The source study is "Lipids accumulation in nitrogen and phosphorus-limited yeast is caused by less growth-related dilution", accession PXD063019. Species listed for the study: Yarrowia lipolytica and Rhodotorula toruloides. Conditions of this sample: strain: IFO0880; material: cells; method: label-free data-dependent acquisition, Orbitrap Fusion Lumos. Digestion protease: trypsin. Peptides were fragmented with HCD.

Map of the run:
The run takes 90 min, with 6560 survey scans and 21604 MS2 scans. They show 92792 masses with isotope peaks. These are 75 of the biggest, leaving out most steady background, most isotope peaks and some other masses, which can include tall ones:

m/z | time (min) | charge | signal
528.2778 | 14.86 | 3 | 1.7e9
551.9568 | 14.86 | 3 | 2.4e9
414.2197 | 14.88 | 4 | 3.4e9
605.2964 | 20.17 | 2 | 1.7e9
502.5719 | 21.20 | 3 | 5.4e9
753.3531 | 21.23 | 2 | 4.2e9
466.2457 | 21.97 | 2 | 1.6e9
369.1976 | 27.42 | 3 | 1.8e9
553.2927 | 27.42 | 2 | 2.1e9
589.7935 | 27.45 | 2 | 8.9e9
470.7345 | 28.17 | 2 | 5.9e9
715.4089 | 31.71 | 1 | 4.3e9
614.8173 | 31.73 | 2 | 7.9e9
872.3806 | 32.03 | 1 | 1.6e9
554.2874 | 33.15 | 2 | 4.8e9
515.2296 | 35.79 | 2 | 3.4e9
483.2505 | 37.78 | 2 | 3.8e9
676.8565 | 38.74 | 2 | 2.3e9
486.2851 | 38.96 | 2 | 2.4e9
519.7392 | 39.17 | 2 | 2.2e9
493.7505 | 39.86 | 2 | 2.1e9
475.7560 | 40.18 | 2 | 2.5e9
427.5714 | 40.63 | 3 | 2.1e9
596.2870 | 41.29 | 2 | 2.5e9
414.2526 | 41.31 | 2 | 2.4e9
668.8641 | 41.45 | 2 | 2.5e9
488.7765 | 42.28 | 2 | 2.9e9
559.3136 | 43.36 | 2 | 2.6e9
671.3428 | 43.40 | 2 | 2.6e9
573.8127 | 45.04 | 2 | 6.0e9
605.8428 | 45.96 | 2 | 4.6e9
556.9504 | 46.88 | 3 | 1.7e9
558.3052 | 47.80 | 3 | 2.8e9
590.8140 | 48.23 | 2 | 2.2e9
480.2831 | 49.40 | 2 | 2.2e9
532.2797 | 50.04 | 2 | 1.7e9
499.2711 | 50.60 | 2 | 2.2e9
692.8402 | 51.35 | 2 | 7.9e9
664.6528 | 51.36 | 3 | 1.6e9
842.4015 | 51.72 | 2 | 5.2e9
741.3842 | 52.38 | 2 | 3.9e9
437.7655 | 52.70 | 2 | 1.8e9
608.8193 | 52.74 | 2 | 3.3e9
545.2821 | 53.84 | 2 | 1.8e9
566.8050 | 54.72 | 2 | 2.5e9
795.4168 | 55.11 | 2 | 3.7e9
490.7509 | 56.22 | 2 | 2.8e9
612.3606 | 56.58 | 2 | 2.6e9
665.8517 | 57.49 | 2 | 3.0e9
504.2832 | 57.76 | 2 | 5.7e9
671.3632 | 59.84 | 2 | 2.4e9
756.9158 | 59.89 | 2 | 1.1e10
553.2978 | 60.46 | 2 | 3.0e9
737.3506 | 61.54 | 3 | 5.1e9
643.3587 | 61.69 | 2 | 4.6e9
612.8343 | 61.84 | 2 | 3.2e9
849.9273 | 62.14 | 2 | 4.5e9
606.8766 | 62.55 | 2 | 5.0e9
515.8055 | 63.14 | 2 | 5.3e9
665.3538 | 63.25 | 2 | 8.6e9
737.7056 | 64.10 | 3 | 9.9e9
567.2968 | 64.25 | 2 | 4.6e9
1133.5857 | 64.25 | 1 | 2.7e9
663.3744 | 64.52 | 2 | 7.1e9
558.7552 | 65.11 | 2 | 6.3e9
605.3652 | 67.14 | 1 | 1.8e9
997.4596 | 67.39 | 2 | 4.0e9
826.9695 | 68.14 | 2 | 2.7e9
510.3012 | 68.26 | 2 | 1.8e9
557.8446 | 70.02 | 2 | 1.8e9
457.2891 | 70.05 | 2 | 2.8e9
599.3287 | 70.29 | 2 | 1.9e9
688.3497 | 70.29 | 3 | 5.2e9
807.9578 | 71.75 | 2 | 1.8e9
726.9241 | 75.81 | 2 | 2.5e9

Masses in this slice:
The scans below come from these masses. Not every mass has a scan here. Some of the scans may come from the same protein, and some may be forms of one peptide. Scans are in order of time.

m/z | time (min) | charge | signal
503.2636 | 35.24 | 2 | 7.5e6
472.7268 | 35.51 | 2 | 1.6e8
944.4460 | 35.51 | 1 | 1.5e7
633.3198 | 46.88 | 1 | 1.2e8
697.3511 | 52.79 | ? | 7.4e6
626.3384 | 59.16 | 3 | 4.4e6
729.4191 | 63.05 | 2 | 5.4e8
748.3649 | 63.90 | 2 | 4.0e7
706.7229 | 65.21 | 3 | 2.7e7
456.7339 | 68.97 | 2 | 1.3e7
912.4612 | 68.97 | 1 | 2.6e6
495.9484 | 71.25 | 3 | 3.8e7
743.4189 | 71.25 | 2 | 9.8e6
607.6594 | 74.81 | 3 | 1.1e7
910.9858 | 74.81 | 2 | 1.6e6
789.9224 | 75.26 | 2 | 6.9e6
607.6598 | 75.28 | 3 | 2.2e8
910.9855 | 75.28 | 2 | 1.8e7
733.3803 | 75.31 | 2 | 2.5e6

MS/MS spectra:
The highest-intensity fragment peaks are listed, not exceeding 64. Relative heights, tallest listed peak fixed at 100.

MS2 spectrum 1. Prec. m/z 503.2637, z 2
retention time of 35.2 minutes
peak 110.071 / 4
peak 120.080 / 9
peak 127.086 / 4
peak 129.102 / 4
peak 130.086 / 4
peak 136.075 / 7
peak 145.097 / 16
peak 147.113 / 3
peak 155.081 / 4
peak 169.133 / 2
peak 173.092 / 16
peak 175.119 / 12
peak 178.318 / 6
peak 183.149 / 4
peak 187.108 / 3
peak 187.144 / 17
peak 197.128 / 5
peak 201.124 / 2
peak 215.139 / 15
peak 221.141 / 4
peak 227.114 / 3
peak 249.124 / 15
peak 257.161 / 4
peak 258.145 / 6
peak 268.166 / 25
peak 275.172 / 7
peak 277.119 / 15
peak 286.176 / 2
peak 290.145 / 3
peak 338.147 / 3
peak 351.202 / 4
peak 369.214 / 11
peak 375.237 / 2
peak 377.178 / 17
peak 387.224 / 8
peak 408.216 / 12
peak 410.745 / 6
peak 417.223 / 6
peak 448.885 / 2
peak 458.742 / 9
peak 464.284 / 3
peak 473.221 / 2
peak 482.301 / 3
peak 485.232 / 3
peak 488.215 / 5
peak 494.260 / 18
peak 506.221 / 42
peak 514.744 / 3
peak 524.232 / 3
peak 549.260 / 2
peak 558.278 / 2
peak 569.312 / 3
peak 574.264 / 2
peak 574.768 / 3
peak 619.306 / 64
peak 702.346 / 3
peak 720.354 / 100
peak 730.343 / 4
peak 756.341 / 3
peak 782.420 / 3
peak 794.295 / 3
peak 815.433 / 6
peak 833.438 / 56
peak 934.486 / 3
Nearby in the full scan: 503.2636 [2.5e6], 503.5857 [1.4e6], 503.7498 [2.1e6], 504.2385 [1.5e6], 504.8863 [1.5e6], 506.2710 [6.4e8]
Peaks accounted for: 175.119 y1 +R; 290.145 y2 +D; 377.178 y3 +S; 506.221 y4 +E; 619.306 y5 +L; 720.354 y6 +T; 833.438 y7 +L; 417.223 y7++; 934.486 y8 +T; 173.092 b2 +AT; 286.176 b3 +L; 387.224 b4 +T; 488.215 y4-H2O; 702.346 y6-H2O; 815.433 y7-H2O; 408.216 y7-H2O++; 458.742 y8-H2O++; 155.081 b2-H2O; 268.166 b3-H2O; 369.214 b4-H2O; 482.301 b5-H2O; 145.097 a2; 494.260 precursor-H2O++; 187.144 TL-CO internal; 197.128 TL-H2O internal; 215.139 TL internal
Peptide candidates: {"ATLTLESDR": "99%"}
From: Clathrin heavy chain (FGENESH: predicted gene_5.177, A0A0K3CHW1)

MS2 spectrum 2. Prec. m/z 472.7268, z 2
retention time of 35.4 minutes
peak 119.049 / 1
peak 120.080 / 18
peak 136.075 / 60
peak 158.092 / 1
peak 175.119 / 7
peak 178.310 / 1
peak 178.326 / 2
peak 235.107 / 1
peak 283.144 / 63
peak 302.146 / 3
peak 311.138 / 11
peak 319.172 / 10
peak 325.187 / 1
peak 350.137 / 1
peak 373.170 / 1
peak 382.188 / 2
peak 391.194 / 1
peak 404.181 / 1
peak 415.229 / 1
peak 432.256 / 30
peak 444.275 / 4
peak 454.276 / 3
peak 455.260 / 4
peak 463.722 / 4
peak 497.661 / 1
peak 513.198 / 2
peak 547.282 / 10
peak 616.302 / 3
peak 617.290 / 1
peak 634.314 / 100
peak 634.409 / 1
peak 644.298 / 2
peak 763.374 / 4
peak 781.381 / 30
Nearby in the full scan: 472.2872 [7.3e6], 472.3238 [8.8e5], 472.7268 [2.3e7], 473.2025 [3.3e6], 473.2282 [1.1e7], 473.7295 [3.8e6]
Peaks accounted for: 175.119 y1 +R; 319.172 y3 +GS; 432.256 y4 +I; 547.282 y5 +D; 634.314 y6 +S; 781.381 y7 +F; 391.194 y7++; 311.138 b2 +YF; 513.198 b4 +SD; 158.092 y1-NH3; 302.146 y3-NH3; 415.229 y4-NH3; 616.302 y6-H2O; 617.290 y6-NH3; 763.374 y7-H2O; 382.188 y7-H2O++; 283.144 a2; 463.722 precursor-H2O++; 235.107 FS internal; 350.137 FSD internal; 373.170 SDIG internal; 120.080 F immonium; 136.075 Y immonium
Peptide candidates: {"YFSDIGSR": "95%"}
From: Clathrin heavy chain (FGENESH: predicted gene_5.177, A0A0K3CHW1)

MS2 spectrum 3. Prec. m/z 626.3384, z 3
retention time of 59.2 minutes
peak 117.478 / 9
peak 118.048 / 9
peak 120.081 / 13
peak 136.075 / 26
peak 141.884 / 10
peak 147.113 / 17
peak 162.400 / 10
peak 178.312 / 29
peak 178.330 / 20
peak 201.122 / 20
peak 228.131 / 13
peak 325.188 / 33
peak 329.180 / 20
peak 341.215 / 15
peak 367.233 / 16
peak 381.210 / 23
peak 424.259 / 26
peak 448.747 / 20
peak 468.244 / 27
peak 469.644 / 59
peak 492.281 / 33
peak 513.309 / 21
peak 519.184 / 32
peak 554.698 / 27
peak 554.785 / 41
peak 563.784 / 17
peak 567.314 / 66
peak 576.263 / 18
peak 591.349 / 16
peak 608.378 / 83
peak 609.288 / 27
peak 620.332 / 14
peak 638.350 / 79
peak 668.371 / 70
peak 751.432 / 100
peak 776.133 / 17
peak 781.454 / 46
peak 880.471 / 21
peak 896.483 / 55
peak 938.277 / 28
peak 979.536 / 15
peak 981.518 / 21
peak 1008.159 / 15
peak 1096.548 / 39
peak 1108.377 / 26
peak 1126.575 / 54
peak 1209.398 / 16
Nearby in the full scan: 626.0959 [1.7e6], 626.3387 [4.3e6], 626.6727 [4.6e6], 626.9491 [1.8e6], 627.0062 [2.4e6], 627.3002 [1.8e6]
Peaks accounted for: 147.113 y1 +K; 381.210 y3 +YA; 468.244 y4 +S; 567.314 y5 +V; 638.350 y6 +A; 751.432 y7 +L; 880.471 y8 +E; 981.518 y9 +T; 1096.548 y10 +D; 668.371 b6; 781.454 b7 +I; 896.483 b8 +D; 448.747 b8++; 1126.575 b10 +TE; 563.784 b10++; 620.332 b11++ +L; 201.122 y2-NH3; 554.785 b10-H2O++; 136.075 Y immonium
Peptide candidates: {"TLREPAIDTELAVSYAK": "99%"}
From: Clathrin heavy chain (FGENESH: predicted gene_5.177, A0A0K3CHW1)

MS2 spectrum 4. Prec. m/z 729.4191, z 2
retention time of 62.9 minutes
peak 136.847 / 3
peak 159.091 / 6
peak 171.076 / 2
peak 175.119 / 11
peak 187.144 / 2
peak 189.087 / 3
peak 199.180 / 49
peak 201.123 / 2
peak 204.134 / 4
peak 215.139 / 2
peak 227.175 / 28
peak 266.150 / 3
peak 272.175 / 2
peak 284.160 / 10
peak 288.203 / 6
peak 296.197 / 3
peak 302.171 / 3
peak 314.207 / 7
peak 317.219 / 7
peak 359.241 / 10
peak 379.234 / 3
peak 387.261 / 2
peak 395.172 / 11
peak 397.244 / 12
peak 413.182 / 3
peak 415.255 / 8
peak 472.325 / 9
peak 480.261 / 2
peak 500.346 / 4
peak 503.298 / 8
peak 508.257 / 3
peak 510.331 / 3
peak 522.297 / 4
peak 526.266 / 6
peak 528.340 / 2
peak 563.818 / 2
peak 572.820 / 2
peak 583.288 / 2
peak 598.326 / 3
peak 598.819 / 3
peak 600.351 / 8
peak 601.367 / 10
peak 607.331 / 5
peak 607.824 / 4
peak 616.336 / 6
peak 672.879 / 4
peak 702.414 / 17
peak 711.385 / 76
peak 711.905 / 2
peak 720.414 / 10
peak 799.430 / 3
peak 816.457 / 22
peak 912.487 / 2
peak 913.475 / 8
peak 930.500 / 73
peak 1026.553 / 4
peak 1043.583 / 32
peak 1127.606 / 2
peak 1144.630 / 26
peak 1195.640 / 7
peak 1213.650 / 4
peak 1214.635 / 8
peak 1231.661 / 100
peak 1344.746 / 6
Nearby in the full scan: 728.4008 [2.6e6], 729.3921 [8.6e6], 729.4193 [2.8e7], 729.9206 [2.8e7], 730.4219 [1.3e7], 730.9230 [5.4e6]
Peaks accounted for: 175.119 y1 +R; 288.203 y2 +I; 359.241 y3 +A; 472.325 y4 +L; 601.367 y5 +E; 702.414 y6 +T; 816.457 y7 +N; 930.500 y8 +N; 1043.583 y9 +L; 522.297 y9++; 1144.630 y10 +T; 572.820 y10++; 1231.661 y11 +S; 616.336 y11++; 1344.746 y12 +L; 672.879 y12++; 227.175 b2 +IL; 314.207 b3 +S; 415.255 b4 +T; 528.340 b5 +L; 799.430 y7-NH3; 912.487 y8-H2O; 913.475 y8-NH3; 1026.553 y9-NH3; 1127.606 y10-NH3; 563.818 y10-H2O++; 1213.650 y11-H2O; 1214.635 y11-NH3; 607.331 y11-H2O++; 607.824 y11-NH3++; 296.197 b3-H2O; 397.244 b4-H2O; 510.331 b5-H2O; 199.180 a2; 387.261 a4; 500.346 a5; 720.414 precursor-H2O++; 171.076 ST-H2O internal; 187.144 TL-CO internal; 189.087 ST internal; 201.123 LS internal; 215.139 TL internal; 284.160 LST-H2O internal; 302.171 LST internal
Peptide candidates: {"ILSTLNNTELAIR": "99%"}
From: Clathrin heavy chain (FGENESH: predicted gene_5.177, A0A0K3CHW1)

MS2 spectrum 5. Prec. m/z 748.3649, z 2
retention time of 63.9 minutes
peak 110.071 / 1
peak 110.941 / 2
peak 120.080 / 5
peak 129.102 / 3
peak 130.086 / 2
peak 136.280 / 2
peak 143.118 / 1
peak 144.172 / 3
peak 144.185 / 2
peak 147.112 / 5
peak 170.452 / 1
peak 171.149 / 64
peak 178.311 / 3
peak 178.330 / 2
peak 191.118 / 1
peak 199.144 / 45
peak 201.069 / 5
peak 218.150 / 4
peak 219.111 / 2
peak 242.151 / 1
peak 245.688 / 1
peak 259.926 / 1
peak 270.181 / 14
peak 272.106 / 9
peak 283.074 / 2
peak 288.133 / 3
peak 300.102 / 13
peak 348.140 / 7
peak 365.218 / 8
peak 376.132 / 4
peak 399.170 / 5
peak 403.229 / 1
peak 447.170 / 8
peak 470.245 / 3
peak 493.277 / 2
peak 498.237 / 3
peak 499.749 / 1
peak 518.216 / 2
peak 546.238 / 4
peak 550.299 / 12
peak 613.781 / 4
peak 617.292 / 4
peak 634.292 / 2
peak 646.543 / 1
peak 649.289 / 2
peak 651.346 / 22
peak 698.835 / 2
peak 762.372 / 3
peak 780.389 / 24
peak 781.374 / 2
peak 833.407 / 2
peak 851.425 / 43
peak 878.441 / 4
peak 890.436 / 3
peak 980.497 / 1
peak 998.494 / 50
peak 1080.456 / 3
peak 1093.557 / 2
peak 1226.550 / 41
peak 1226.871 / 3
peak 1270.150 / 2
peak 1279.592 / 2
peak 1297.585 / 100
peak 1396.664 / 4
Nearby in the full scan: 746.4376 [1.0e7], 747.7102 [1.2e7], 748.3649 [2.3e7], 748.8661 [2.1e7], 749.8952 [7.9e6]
Peaks accounted for: 147.112 y1 +K; 218.150 y2 +A; 365.218 y3 +F; 493.277 y4 +Q; 550.299 y5 +G; 651.346 y6 +T; 780.389 y7 +E; 851.425 y8 +A; 998.494 y9 +F; 499.749 y9++; 1226.550 y10 +C(+125.05); 613.781 y10++; 1297.585 y11 +A; 1396.664 y12 +V; 698.835 y12++; 199.144 b2 +VV; 270.181 b3 +A; 498.237 b4 +C(+125.05); 129.102 y1-H2O; 130.086 y1-NH3; 762.372 y7-H2O; 833.407 y8-H2O; 171.149 a2; 470.245 a4; 191.118 FA-CO internal; 219.111 FA internal; 272.106 AC(+125.05)-CO internal; 300.102 AC(+125.05) internal; 348.140 C(+125.05)F-CO internal; 376.132 C(+125.05)F internal; 399.170 VAC(+125.05) internal; 447.170 AC(+125.05)F internal; 546.238 VAC(+125.05)F internal; 120.080 F immonium
Peptide candidates: {"VVAC(+125.05)FAETGQFAK": "99%"}
From: Clathrin heavy chain (FGENESH: predicted gene_5.177, A0A0K3CHW1)

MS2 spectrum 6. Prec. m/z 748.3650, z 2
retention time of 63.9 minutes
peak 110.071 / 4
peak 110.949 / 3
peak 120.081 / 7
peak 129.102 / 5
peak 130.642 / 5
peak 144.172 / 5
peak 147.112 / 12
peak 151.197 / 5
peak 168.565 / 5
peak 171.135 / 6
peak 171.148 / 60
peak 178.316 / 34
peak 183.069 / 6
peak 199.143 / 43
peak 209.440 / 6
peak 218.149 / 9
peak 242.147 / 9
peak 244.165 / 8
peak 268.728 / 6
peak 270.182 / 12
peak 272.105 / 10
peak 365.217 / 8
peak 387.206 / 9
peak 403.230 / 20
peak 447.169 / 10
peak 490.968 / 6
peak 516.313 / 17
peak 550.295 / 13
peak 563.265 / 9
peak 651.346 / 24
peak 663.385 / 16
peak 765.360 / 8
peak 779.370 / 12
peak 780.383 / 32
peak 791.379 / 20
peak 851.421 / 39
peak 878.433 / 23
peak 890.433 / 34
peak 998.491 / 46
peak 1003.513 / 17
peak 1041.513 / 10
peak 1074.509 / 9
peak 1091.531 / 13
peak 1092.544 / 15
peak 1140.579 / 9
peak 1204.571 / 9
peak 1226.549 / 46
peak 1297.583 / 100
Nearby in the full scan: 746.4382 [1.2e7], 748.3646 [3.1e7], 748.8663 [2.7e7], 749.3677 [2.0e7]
The same precursor as scan 5 and at about the same time. Recurring here: scan 5's y3, y5, y6, y7, y8, y9, y10 and y11.
Peaks accounted for: 147.112 y1 +K; 218.149 y2 +A; 365.217 y3 +F; 550.295 y5 +GQ; 651.346 y6 +T; 780.383 y7 +E; 851.421 y8 +A; 998.491 y9 +F; 1226.549 y10 +C(+125.05); 1297.583 y11 +A; 199.143 b2 +VV; 270.182 b3 +A; 129.102 y1-H2O; 171.148 a2; 447.169 AC(+125.05)F internal; 120.081 F immonium
Peptide candidates: {"VVAC(+125.05)FAETGQFAK": "99%"}
From: Clathrin heavy chain (FGENESH: predicted gene_5.177, A0A0K3CHW1)

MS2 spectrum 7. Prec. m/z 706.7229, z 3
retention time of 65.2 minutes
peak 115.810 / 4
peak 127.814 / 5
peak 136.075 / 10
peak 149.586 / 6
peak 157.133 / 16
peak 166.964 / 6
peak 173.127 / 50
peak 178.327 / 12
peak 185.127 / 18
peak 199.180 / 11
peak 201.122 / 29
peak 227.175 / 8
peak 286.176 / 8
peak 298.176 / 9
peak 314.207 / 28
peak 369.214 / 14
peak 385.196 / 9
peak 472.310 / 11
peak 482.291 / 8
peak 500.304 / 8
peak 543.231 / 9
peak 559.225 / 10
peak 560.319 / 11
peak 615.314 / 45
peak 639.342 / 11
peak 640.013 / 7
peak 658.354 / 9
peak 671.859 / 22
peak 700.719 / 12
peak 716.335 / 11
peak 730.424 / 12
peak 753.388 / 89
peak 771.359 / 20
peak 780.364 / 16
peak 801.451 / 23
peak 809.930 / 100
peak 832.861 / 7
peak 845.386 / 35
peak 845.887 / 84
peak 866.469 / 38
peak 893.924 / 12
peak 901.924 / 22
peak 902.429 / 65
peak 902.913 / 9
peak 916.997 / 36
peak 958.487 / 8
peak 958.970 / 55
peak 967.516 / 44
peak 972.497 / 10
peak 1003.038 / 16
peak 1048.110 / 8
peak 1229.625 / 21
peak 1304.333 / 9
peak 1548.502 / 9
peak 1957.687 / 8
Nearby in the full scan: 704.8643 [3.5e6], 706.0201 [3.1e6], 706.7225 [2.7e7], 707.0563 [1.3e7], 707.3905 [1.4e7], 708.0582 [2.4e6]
Peaks accounted for: 560.319 y5; 730.424 y7 +AV; 801.451 y8 +A; 1229.625 y12; 615.314 y12++; 671.859 y13++ +L; 753.388 y14++ +Y; 809.930 y15++ +I; 866.469 y16++ +L; 916.997 y17++ +T; 967.516 y18++ +T; 1003.038 y19++ +A; 185.127 b2 +LA; 286.176 b3 +T; 500.304 b5 +TL; 369.214 b4-H2O; 482.291 b5-H2O; 157.133 a2; 472.310 a5; 700.719 precursor-H2O+++; 199.180 LI-CO internal; 227.175 LI internal; 136.075 Y immonium
Peptide candidates: {"LATTLIYLGENQAAVDAARK": "99%"}
From: Clathrin heavy chain (FGENESH: predicted gene_5.177, A0A0K3CHW1)

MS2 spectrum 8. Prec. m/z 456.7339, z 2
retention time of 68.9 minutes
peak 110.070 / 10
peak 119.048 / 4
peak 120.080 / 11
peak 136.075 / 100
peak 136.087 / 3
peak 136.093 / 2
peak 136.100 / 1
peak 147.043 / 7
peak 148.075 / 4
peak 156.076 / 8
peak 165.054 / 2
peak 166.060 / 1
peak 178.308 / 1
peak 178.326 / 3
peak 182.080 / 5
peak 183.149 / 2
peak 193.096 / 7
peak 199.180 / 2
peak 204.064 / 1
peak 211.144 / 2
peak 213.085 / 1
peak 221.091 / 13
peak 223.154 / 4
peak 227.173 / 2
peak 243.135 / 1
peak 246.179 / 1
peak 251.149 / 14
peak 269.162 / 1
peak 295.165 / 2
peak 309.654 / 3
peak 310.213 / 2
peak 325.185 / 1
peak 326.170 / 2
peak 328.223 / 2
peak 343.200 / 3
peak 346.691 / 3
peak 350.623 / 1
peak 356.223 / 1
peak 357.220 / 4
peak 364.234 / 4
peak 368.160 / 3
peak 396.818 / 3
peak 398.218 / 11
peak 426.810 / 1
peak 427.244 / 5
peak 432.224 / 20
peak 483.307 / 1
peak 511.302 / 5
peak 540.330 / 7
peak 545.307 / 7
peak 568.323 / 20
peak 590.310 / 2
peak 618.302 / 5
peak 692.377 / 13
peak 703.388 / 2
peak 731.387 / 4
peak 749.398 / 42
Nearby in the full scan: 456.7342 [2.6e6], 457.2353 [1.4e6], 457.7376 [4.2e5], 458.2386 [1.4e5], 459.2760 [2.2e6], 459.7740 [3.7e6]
Peaks accounted for: 182.080 y1 +Y; 295.165 y2 +L; 432.224 y3 +H; 545.307 y4 +I; 692.377 y5 +F; 346.691 y5++; 749.398 y6 +G; 221.091 b2 +YG; 368.160 b3 +F; 618.302 b5 +IH; 309.654 b5++; 731.387 b6 +L; 193.096 a2; 590.310 a5; 703.388 a6; 223.154 IH-CO internal; 251.149 IH internal; 364.234 IHL internal; 398.218 FIH internal; 511.302 FIHL internal; 110.070 H immonium; 120.080 F immonium; 136.075 Y immonium
Peptide candidates: {"YGFIHLY": "99%"}
From: Clathrin heavy chain (FGENESH: predicted gene_5.177, A0A0K3CHW1)

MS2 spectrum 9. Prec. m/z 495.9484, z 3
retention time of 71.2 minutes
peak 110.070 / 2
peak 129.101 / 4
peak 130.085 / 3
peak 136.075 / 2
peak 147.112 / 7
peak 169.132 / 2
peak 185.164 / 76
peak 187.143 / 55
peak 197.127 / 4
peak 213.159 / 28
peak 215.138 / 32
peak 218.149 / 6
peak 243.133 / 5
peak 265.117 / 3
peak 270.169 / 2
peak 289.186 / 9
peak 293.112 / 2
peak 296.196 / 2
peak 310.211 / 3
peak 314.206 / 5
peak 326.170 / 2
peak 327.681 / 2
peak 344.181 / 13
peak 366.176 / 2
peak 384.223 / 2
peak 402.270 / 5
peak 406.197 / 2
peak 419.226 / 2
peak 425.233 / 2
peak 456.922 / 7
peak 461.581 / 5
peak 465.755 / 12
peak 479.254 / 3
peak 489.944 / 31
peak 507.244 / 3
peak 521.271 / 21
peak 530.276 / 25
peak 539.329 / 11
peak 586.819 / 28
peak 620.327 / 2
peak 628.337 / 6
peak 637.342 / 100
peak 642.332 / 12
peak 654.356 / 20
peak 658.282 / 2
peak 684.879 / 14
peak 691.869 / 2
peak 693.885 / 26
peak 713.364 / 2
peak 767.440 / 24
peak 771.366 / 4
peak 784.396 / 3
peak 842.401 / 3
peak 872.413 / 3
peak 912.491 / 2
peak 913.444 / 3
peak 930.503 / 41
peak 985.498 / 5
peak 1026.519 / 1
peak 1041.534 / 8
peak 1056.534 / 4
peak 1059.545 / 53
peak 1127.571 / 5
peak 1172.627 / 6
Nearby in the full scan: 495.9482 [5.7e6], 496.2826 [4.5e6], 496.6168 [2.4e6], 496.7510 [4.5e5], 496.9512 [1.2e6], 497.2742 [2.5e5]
Peaks accounted for: 147.112 y1 +K; 218.149 y2 +A; 289.186 y3 +A; 402.270 y4 +I; 539.329 y5 +H; 270.169 y5++; 654.356 y6 +D; 327.681 y6++; 767.440 y7 +L; 384.223 y7++; 930.503 y8 +Y; 465.755 y8++; 1059.545 y9 +E; 530.276 y9++; 1172.627 y10 +L; 586.819 y10++; 637.342 y11++ +T; 425.233 y11+++; 693.885 y12++ +L; 213.159 b2 +VL; 314.206 b3 +T; 129.101 y1-H2O; 130.085 y1-NH3; 912.491 y8-H2O; 1041.534 y9-H2O; 521.271 y9-H2O++; 628.337 y11-H2O++; 684.879 y12-H2O++; 296.196 b3-H2O; 185.164 a2; 489.944 precursor-H2O+++; 187.143 LT-CO internal; 197.127 LT-H2O internal; 215.138 LT internal; 243.133 LE internal; 265.117 EY-CO internal; 293.112 EY internal; 326.170 TLE-H2O internal; 344.181 TLE internal; 366.176 LDH internal; 406.197 LEY internal; 507.244 TLEY internal; 110.070 H immonium; 136.075 Y immonium
Peptide candidates: {"VLTLEYLDHIAAK": "99%"}
From: isocitrate dehydrogenase (NADP(+)) (FGENESH: predicted gene_15.66, A0A0K3CMN9)

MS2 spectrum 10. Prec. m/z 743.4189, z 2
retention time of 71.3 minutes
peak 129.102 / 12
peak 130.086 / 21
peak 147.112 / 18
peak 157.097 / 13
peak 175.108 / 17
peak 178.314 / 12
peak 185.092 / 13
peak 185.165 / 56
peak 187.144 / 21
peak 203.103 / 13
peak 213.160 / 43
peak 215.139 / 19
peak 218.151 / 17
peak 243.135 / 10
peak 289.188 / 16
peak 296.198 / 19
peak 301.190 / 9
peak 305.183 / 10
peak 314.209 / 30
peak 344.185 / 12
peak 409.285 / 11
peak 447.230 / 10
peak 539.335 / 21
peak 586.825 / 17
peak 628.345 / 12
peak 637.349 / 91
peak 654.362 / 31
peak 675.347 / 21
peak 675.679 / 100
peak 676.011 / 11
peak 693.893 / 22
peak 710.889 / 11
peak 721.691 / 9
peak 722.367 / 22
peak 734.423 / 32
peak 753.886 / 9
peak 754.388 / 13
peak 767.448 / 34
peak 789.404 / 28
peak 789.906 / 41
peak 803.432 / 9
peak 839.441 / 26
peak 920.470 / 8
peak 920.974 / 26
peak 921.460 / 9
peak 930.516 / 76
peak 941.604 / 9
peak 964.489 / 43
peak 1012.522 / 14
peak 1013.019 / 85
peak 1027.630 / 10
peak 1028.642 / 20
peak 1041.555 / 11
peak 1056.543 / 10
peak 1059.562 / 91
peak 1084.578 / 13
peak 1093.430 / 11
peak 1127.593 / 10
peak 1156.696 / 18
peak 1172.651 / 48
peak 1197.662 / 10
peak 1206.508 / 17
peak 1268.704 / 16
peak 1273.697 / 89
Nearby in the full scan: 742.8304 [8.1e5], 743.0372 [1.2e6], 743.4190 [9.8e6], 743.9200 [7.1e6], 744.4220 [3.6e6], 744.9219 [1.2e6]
Same neutral mass as scan 9, at another charge and at about the same time. Shared peaks include that scan's y6, y7, y8, y9, y10, y10++, y11++ and y12++.
Peaks accounted for: 147.112 y1 +K; 218.151 y2 +A; 289.188 y3 +A; 539.335 y5 +HI; 654.362 y6 +D; 767.448 y7 +L; 930.516 y8 +Y; 1059.562 y9 +E; 1172.651 y10 +L; 586.825 y10++; 1273.697 y11 +T; 637.349 y11++; 693.893 y12++ +L; 213.160 b2 +VL; 314.209 b3 +T; 1084.578 b9; 1197.662 b10 +I; 1268.704 b11 +A; 129.102 y1-H2O; 130.086 y1-NH3; 1041.555 y9-H2O; 628.345 y11-H2O++; 296.198 b3-H2O; 409.285 b4-H2O; 185.165 a2; 734.423 precursor-H2O++; 187.144 LT-CO internal; 215.139 LT internal; 243.135 LE internal; 344.185 TLE internal
Peptide candidates: {"VLTLEYLDHIAAK": "99%"}
From: isocitrate dehydrogenase (NADP(+)) (FGENESH: predicted gene_15.66, A0A0K3CMN9)

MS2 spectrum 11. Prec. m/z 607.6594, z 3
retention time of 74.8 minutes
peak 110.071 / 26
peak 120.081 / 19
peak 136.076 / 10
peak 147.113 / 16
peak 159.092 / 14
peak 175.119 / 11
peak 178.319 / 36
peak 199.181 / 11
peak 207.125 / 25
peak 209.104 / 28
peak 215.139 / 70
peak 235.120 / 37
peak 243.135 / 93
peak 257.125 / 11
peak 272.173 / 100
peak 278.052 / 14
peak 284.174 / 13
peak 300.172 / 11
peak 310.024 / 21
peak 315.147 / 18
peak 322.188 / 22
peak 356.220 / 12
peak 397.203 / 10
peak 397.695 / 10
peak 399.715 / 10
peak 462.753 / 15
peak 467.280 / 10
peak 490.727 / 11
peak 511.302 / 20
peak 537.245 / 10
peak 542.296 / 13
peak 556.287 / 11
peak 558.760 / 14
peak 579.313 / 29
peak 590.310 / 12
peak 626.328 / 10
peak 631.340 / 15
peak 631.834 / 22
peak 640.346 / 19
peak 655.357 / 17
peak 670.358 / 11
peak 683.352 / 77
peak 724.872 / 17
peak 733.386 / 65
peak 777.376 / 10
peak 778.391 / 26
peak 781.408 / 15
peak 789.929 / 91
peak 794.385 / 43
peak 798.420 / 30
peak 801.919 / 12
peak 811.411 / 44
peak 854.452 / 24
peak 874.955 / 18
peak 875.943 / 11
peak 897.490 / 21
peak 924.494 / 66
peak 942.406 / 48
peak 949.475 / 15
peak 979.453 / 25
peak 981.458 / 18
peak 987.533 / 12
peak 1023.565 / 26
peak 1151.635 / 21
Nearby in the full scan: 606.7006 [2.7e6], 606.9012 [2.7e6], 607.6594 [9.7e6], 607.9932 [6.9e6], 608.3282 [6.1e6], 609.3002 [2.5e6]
Peaks accounted for: 147.113 y1 +K; 284.174 y2 +H; 511.302 y4 +NL; 626.328 y5 +D; 683.352 y6 +G; 811.411 y7 +Q; 924.494 y8 +L; 462.753 y8++; 1023.565 y9 +V; 1151.635 y10 +Q; 640.346 y11++ +Q; 733.386 y12++ +W; 789.929 y13++ +L; 854.452 y14++ +E; 243.135 b2 +LE; 356.220 b3 +L; 542.296 b4 +W; 670.358 b5 +Q; 798.420 b6 +Q; 897.490 b7 +V; 794.385 y7-NH3; 397.203 y7-H2O++; 397.695 y7-NH3++; 631.340 y11-H2O++; 631.834 y11-NH3++; 724.872 y12-NH3++; 781.408 y13-NH3++; 215.139 a2; 257.125 QQ internal; 300.172 LW internal; 315.147 WQ internal; 110.071 H immonium; 159.092 W immonium
Peptide candidates: {"LELWQQVLQGDNLHK": "99%"}
From: Clathrin heavy chain (FGENESH: predicted gene_5.177, A0A0K3CHW1)

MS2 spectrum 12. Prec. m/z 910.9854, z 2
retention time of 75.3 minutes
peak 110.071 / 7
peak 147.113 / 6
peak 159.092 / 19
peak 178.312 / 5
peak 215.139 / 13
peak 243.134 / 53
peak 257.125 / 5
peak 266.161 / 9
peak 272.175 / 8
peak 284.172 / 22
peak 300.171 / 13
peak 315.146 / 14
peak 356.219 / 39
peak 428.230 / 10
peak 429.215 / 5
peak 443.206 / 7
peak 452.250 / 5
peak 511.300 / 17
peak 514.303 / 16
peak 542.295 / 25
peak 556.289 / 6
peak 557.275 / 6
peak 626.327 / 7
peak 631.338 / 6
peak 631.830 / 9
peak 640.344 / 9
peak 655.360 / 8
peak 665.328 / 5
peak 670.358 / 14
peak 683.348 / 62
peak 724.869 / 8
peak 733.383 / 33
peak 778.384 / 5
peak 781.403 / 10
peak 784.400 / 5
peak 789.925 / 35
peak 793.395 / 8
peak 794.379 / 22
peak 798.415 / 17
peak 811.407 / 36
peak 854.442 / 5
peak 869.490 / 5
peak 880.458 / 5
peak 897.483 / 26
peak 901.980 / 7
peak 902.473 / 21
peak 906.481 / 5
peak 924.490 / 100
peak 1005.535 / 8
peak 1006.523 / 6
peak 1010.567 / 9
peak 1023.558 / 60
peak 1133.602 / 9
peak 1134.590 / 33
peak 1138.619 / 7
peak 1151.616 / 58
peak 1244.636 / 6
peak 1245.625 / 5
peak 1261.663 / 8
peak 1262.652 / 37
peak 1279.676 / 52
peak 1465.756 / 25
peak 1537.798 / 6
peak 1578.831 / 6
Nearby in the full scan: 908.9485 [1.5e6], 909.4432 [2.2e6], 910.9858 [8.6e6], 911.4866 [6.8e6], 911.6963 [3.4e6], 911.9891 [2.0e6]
Same neutral mass as scan 11, in a different charge state and at about the same time. The peaks in common include that scan's y7, y8, y9, y10, y11++, y12++, y13++ and y14++.
Peaks accounted for: 147.113 y1 +K; 284.172 y2 +H; 511.300 y4 +NL; 626.327 y5 +D; 683.348 y6 +G; 811.407 y7 +Q; 924.490 y8 +L; 1023.558 y9 +V; 1151.616 y10 +Q; 1279.676 y11 +Q; 640.344 y11++; 1465.756 y12 +W; 733.383 y12++; 1578.831 y13 +L; 789.925 y13++; 854.442 y14++ +E; 243.134 b2 +LE; 356.219 b3 +L; 542.295 b4 +W; 670.358 b5 +Q; 798.415 b6 +Q; 897.483 b7 +V; 1010.567 b8 +L; 1138.619 b9 +Q; 1537.798 b13; 266.161 y2-H2O; 793.395 y7-H2O; 794.379 y7-NH3; 906.481 y8-H2O; 1006.523 y9-NH3; 1133.602 y10-H2O; 1134.590 y10-NH3; 1261.663 y11-H2O; 1262.652 y11-NH3; 631.338 y11-H2O++; 631.830 y11-NH3++; 724.869 y12-NH3++; 880.458 b7-NH3; 215.139 a2; 514.303 a4; 869.490 a7; 901.980 precursor-H2O++; 902.473 precursor-NH3++; 257.125 QQ internal; 272.175 LW-CO internal; 300.171 LW internal; 315.146 WQ internal; 428.230 LWQ internal; 429.215 ELW internal; 443.206 WQQ internal; 556.289 LWQQ internal; 557.275 ELWQ internal; 110.071 H immonium; 159.092 W immonium
Peptide candidates: {"LELWQQVLQGDNLHK": "99%"}
From: Clathrin heavy chain (FGENESH: predicted gene_5.177, A0A0K3CHW1)

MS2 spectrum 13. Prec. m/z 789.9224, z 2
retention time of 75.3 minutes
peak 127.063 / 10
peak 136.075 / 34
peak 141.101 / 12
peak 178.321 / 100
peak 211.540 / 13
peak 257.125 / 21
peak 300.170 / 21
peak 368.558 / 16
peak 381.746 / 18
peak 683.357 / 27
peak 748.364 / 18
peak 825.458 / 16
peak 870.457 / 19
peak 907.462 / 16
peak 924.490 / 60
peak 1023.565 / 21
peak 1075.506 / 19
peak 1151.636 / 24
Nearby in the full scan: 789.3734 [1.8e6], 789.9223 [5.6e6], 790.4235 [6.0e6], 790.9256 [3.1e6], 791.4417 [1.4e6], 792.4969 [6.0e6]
Against scan 12, this peptide measures about 242.13 Da lighter. The two peak together, so the shorter may have broken off the longer in the ion source. The peaks in common include that scan's y6, y8, y9 and y10. Shifted by that mass: scan 12's b4 to 300.170 (b2 here).
Peaks accounted for: 683.357 y6; 924.490 y8 +LQ; 1023.565 y9 +V; 1151.636 y10 +Q; 300.170 b2 +LW; 907.462 y8-NH3
Peptide candidates: {"LWQQVLQGDNLHK": "90%"}
From: Clathrin heavy chain (FGENESH: predicted gene_5.177, A0A0K3CHW1)

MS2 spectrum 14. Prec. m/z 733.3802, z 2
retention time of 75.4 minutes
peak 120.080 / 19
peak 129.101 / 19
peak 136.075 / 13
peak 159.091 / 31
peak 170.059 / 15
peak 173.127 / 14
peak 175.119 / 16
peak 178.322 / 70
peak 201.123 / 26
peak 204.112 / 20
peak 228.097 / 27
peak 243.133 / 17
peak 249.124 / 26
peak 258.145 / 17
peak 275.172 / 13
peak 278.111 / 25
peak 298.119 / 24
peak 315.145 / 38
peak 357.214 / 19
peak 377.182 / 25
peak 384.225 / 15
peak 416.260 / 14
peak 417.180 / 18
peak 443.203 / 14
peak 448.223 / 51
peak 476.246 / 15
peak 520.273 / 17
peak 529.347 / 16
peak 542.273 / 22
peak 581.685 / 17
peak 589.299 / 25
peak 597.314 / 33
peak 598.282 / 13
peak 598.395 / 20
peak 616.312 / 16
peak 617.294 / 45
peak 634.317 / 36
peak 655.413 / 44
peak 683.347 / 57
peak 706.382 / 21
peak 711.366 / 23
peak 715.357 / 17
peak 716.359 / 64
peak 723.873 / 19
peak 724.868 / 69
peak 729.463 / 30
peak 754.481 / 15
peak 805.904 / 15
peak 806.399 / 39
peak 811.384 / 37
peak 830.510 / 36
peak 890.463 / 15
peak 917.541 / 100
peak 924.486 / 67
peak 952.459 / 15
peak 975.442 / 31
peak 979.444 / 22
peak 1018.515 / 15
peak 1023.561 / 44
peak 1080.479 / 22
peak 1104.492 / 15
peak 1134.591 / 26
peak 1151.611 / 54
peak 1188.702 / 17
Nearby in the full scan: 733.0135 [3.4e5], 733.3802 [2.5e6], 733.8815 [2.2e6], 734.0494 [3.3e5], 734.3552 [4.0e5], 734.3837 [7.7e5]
Relative to scan 13, the neutral mass is about 113.08 Da lighter. Shared peaks include that scan's y6, y8, y9 and y10.
Peaks accounted for: 683.347 y6; 924.486 y8 +LQ; 1023.561 y9 +V; 1151.611 y10 +Q; 315.145 b2 +WQ; 443.203 b3 +Q; 542.273 b4 +V; 129.101 y1-H2O; 1134.591 y10-NH3; 298.119 b2-NH3; 724.868 precursor-NH3++; 159.091 W immonium
Peptide candidates: {"WQQVLQGDNLHK": "75%", "something else": "25%"}
From: Clathrin heavy chain (FGENESH: predicted gene_5.177, A0A0K3CHW1), if the peptide is right

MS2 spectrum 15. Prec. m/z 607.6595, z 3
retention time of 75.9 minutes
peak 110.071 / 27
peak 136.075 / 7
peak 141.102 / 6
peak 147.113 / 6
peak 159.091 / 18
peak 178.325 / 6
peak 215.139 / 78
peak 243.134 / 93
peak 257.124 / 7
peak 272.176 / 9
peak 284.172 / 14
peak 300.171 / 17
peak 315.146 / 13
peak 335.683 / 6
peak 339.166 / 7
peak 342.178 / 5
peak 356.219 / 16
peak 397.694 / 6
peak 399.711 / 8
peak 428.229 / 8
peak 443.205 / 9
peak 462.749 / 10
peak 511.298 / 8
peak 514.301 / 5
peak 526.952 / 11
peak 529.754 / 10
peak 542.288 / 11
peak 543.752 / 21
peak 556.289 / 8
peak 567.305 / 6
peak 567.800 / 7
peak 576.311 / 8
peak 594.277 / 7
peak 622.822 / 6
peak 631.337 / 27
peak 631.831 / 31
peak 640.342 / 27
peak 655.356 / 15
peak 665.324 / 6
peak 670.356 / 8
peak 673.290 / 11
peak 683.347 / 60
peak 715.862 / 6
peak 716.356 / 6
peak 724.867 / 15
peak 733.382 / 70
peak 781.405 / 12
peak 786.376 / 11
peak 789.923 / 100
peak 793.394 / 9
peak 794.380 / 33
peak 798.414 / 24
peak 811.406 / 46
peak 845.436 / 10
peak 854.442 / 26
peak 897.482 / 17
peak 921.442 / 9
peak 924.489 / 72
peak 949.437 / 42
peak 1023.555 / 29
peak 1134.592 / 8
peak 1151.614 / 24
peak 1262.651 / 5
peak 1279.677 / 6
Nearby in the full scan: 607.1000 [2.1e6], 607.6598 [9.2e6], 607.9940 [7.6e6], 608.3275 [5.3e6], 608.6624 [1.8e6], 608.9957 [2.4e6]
Same precursor as scan 11. The peaks in common include scan 11's y8, y8++, y9, y10, y11++, y12++, y13++ and y14++.
Peaks accounted for: 147.113 y1 +K; 284.172 y2 +H; 511.298 y4 +NL; 683.347 y6 +GD; 342.178 y6++; 811.406 y7 +Q; 924.489 y8 +L; 462.749 y8++; 1023.555 y9 +V; 1151.614 y10 +Q; 576.311 y10++; 1279.677 y11 +Q; 640.342 y11++; 733.382 y12++ +W; 789.923 y13++ +L; 526.952 y13+++; 854.442 y14++ +E; 243.134 b2 +LE; 356.219 b3 +L; 670.356 b5 +WQ; 798.414 b6 +Q; 897.482 b7 +V; 793.394 y7-H2O; 794.380 y7-NH3; 397.694 y7-NH3++; 1134.592 y10-NH3; 567.305 y10-H2O++; 567.800 y10-NH3++; 1262.651 y11-NH3; 631.337 y11-H2O++; 631.831 y11-NH3++; 724.867 y12-NH3++; 781.405 y13-NH3++; 845.436 y14-H2O++; 215.139 a2; 257.124 QQ internal; 272.176 LW-CO internal; 300.171 LW internal; 315.146 WQ internal; 428.229 LWQ internal; 443.205 WQQ internal; 556.289 LWQQ internal; 110.071 H immonium; 159.091 W immonium
Peptide candidates: {"LELWQQVLQGDNLHK": "99%"}
From: Clathrin heavy chain (FGENESH: predicted gene_5.177, A0A0K3CHW1)

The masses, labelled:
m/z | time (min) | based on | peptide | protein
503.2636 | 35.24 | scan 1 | ATLTLESDR | Clathrin heavy chain (A0A0K3CHW1)
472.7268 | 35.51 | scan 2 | YFSDIGSR | Clathrin heavy chain (A0A0K3CHW1)
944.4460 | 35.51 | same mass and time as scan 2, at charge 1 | YFSDIGSR | Clathrin heavy chain (A0A0K3CHW1)
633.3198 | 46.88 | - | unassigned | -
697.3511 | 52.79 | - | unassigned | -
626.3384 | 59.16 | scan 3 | TLREPAIDTELAVSYAK | Clathrin heavy chain (A0A0K3CHW1)
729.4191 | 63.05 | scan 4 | ILSTLNNTELAIR | Clathrin heavy chain (A0A0K3CHW1)
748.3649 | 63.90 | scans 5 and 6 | VVAC(+125.05)FAETGQFAK | Clathrin heavy chain (A0A0K3CHW1)
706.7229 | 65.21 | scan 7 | LATTLIYLGENQAAVDAARK | Clathrin heavy chain (A0A0K3CHW1)
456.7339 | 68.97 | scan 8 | YGFIHLY | Clathrin heavy chain (A0A0K3CHW1)
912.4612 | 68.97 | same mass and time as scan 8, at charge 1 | YGFIHLY | Clathrin heavy chain (A0A0K3CHW1)
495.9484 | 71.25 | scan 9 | VLTLEYLDHIAAK | isocitrate dehydrogenase (NADP(+)) (A0A0K3CMN9)
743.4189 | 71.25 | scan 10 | VLTLEYLDHIAAK | isocitrate dehydrogenase (NADP(+)) (A0A0K3CMN9)
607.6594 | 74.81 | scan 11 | LELWQQVLQGDNLHK | Clathrin heavy chain (A0A0K3CHW1)
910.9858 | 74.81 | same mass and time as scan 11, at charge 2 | LELWQQVLQGDNLHK | Clathrin heavy chain (A0A0K3CHW1)
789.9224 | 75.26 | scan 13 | LWQQVLQGDNLHK | Clathrin heavy chain (A0A0K3CHW1)
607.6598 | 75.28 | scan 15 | LELWQQVLQGDNLHK | Clathrin heavy chain (A0A0K3CHW1)
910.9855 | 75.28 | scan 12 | LELWQQVLQGDNLHK | Clathrin heavy chain (A0A0K3CHW1)
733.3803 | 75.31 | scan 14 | WQQVLQGDNLHK (uncertain) | Clathrin heavy chain (A0A0K3CHW1), if the peptide is right

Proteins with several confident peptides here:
- Scans 1, 2, 3, 4, 5, 6, 7, 8, 11, 12, 13 and 15: 9 peptides of Clathrin heavy chain (FGENESH: predicted gene_5.177, A0A0K3CHW1). These scans cover residues 27-35, 291-297, 350-362, 500-512, 966-980, 1176-1192, 1240-1259 and 1569-1576 of its 1662 residues. Scan 14 may belong here too.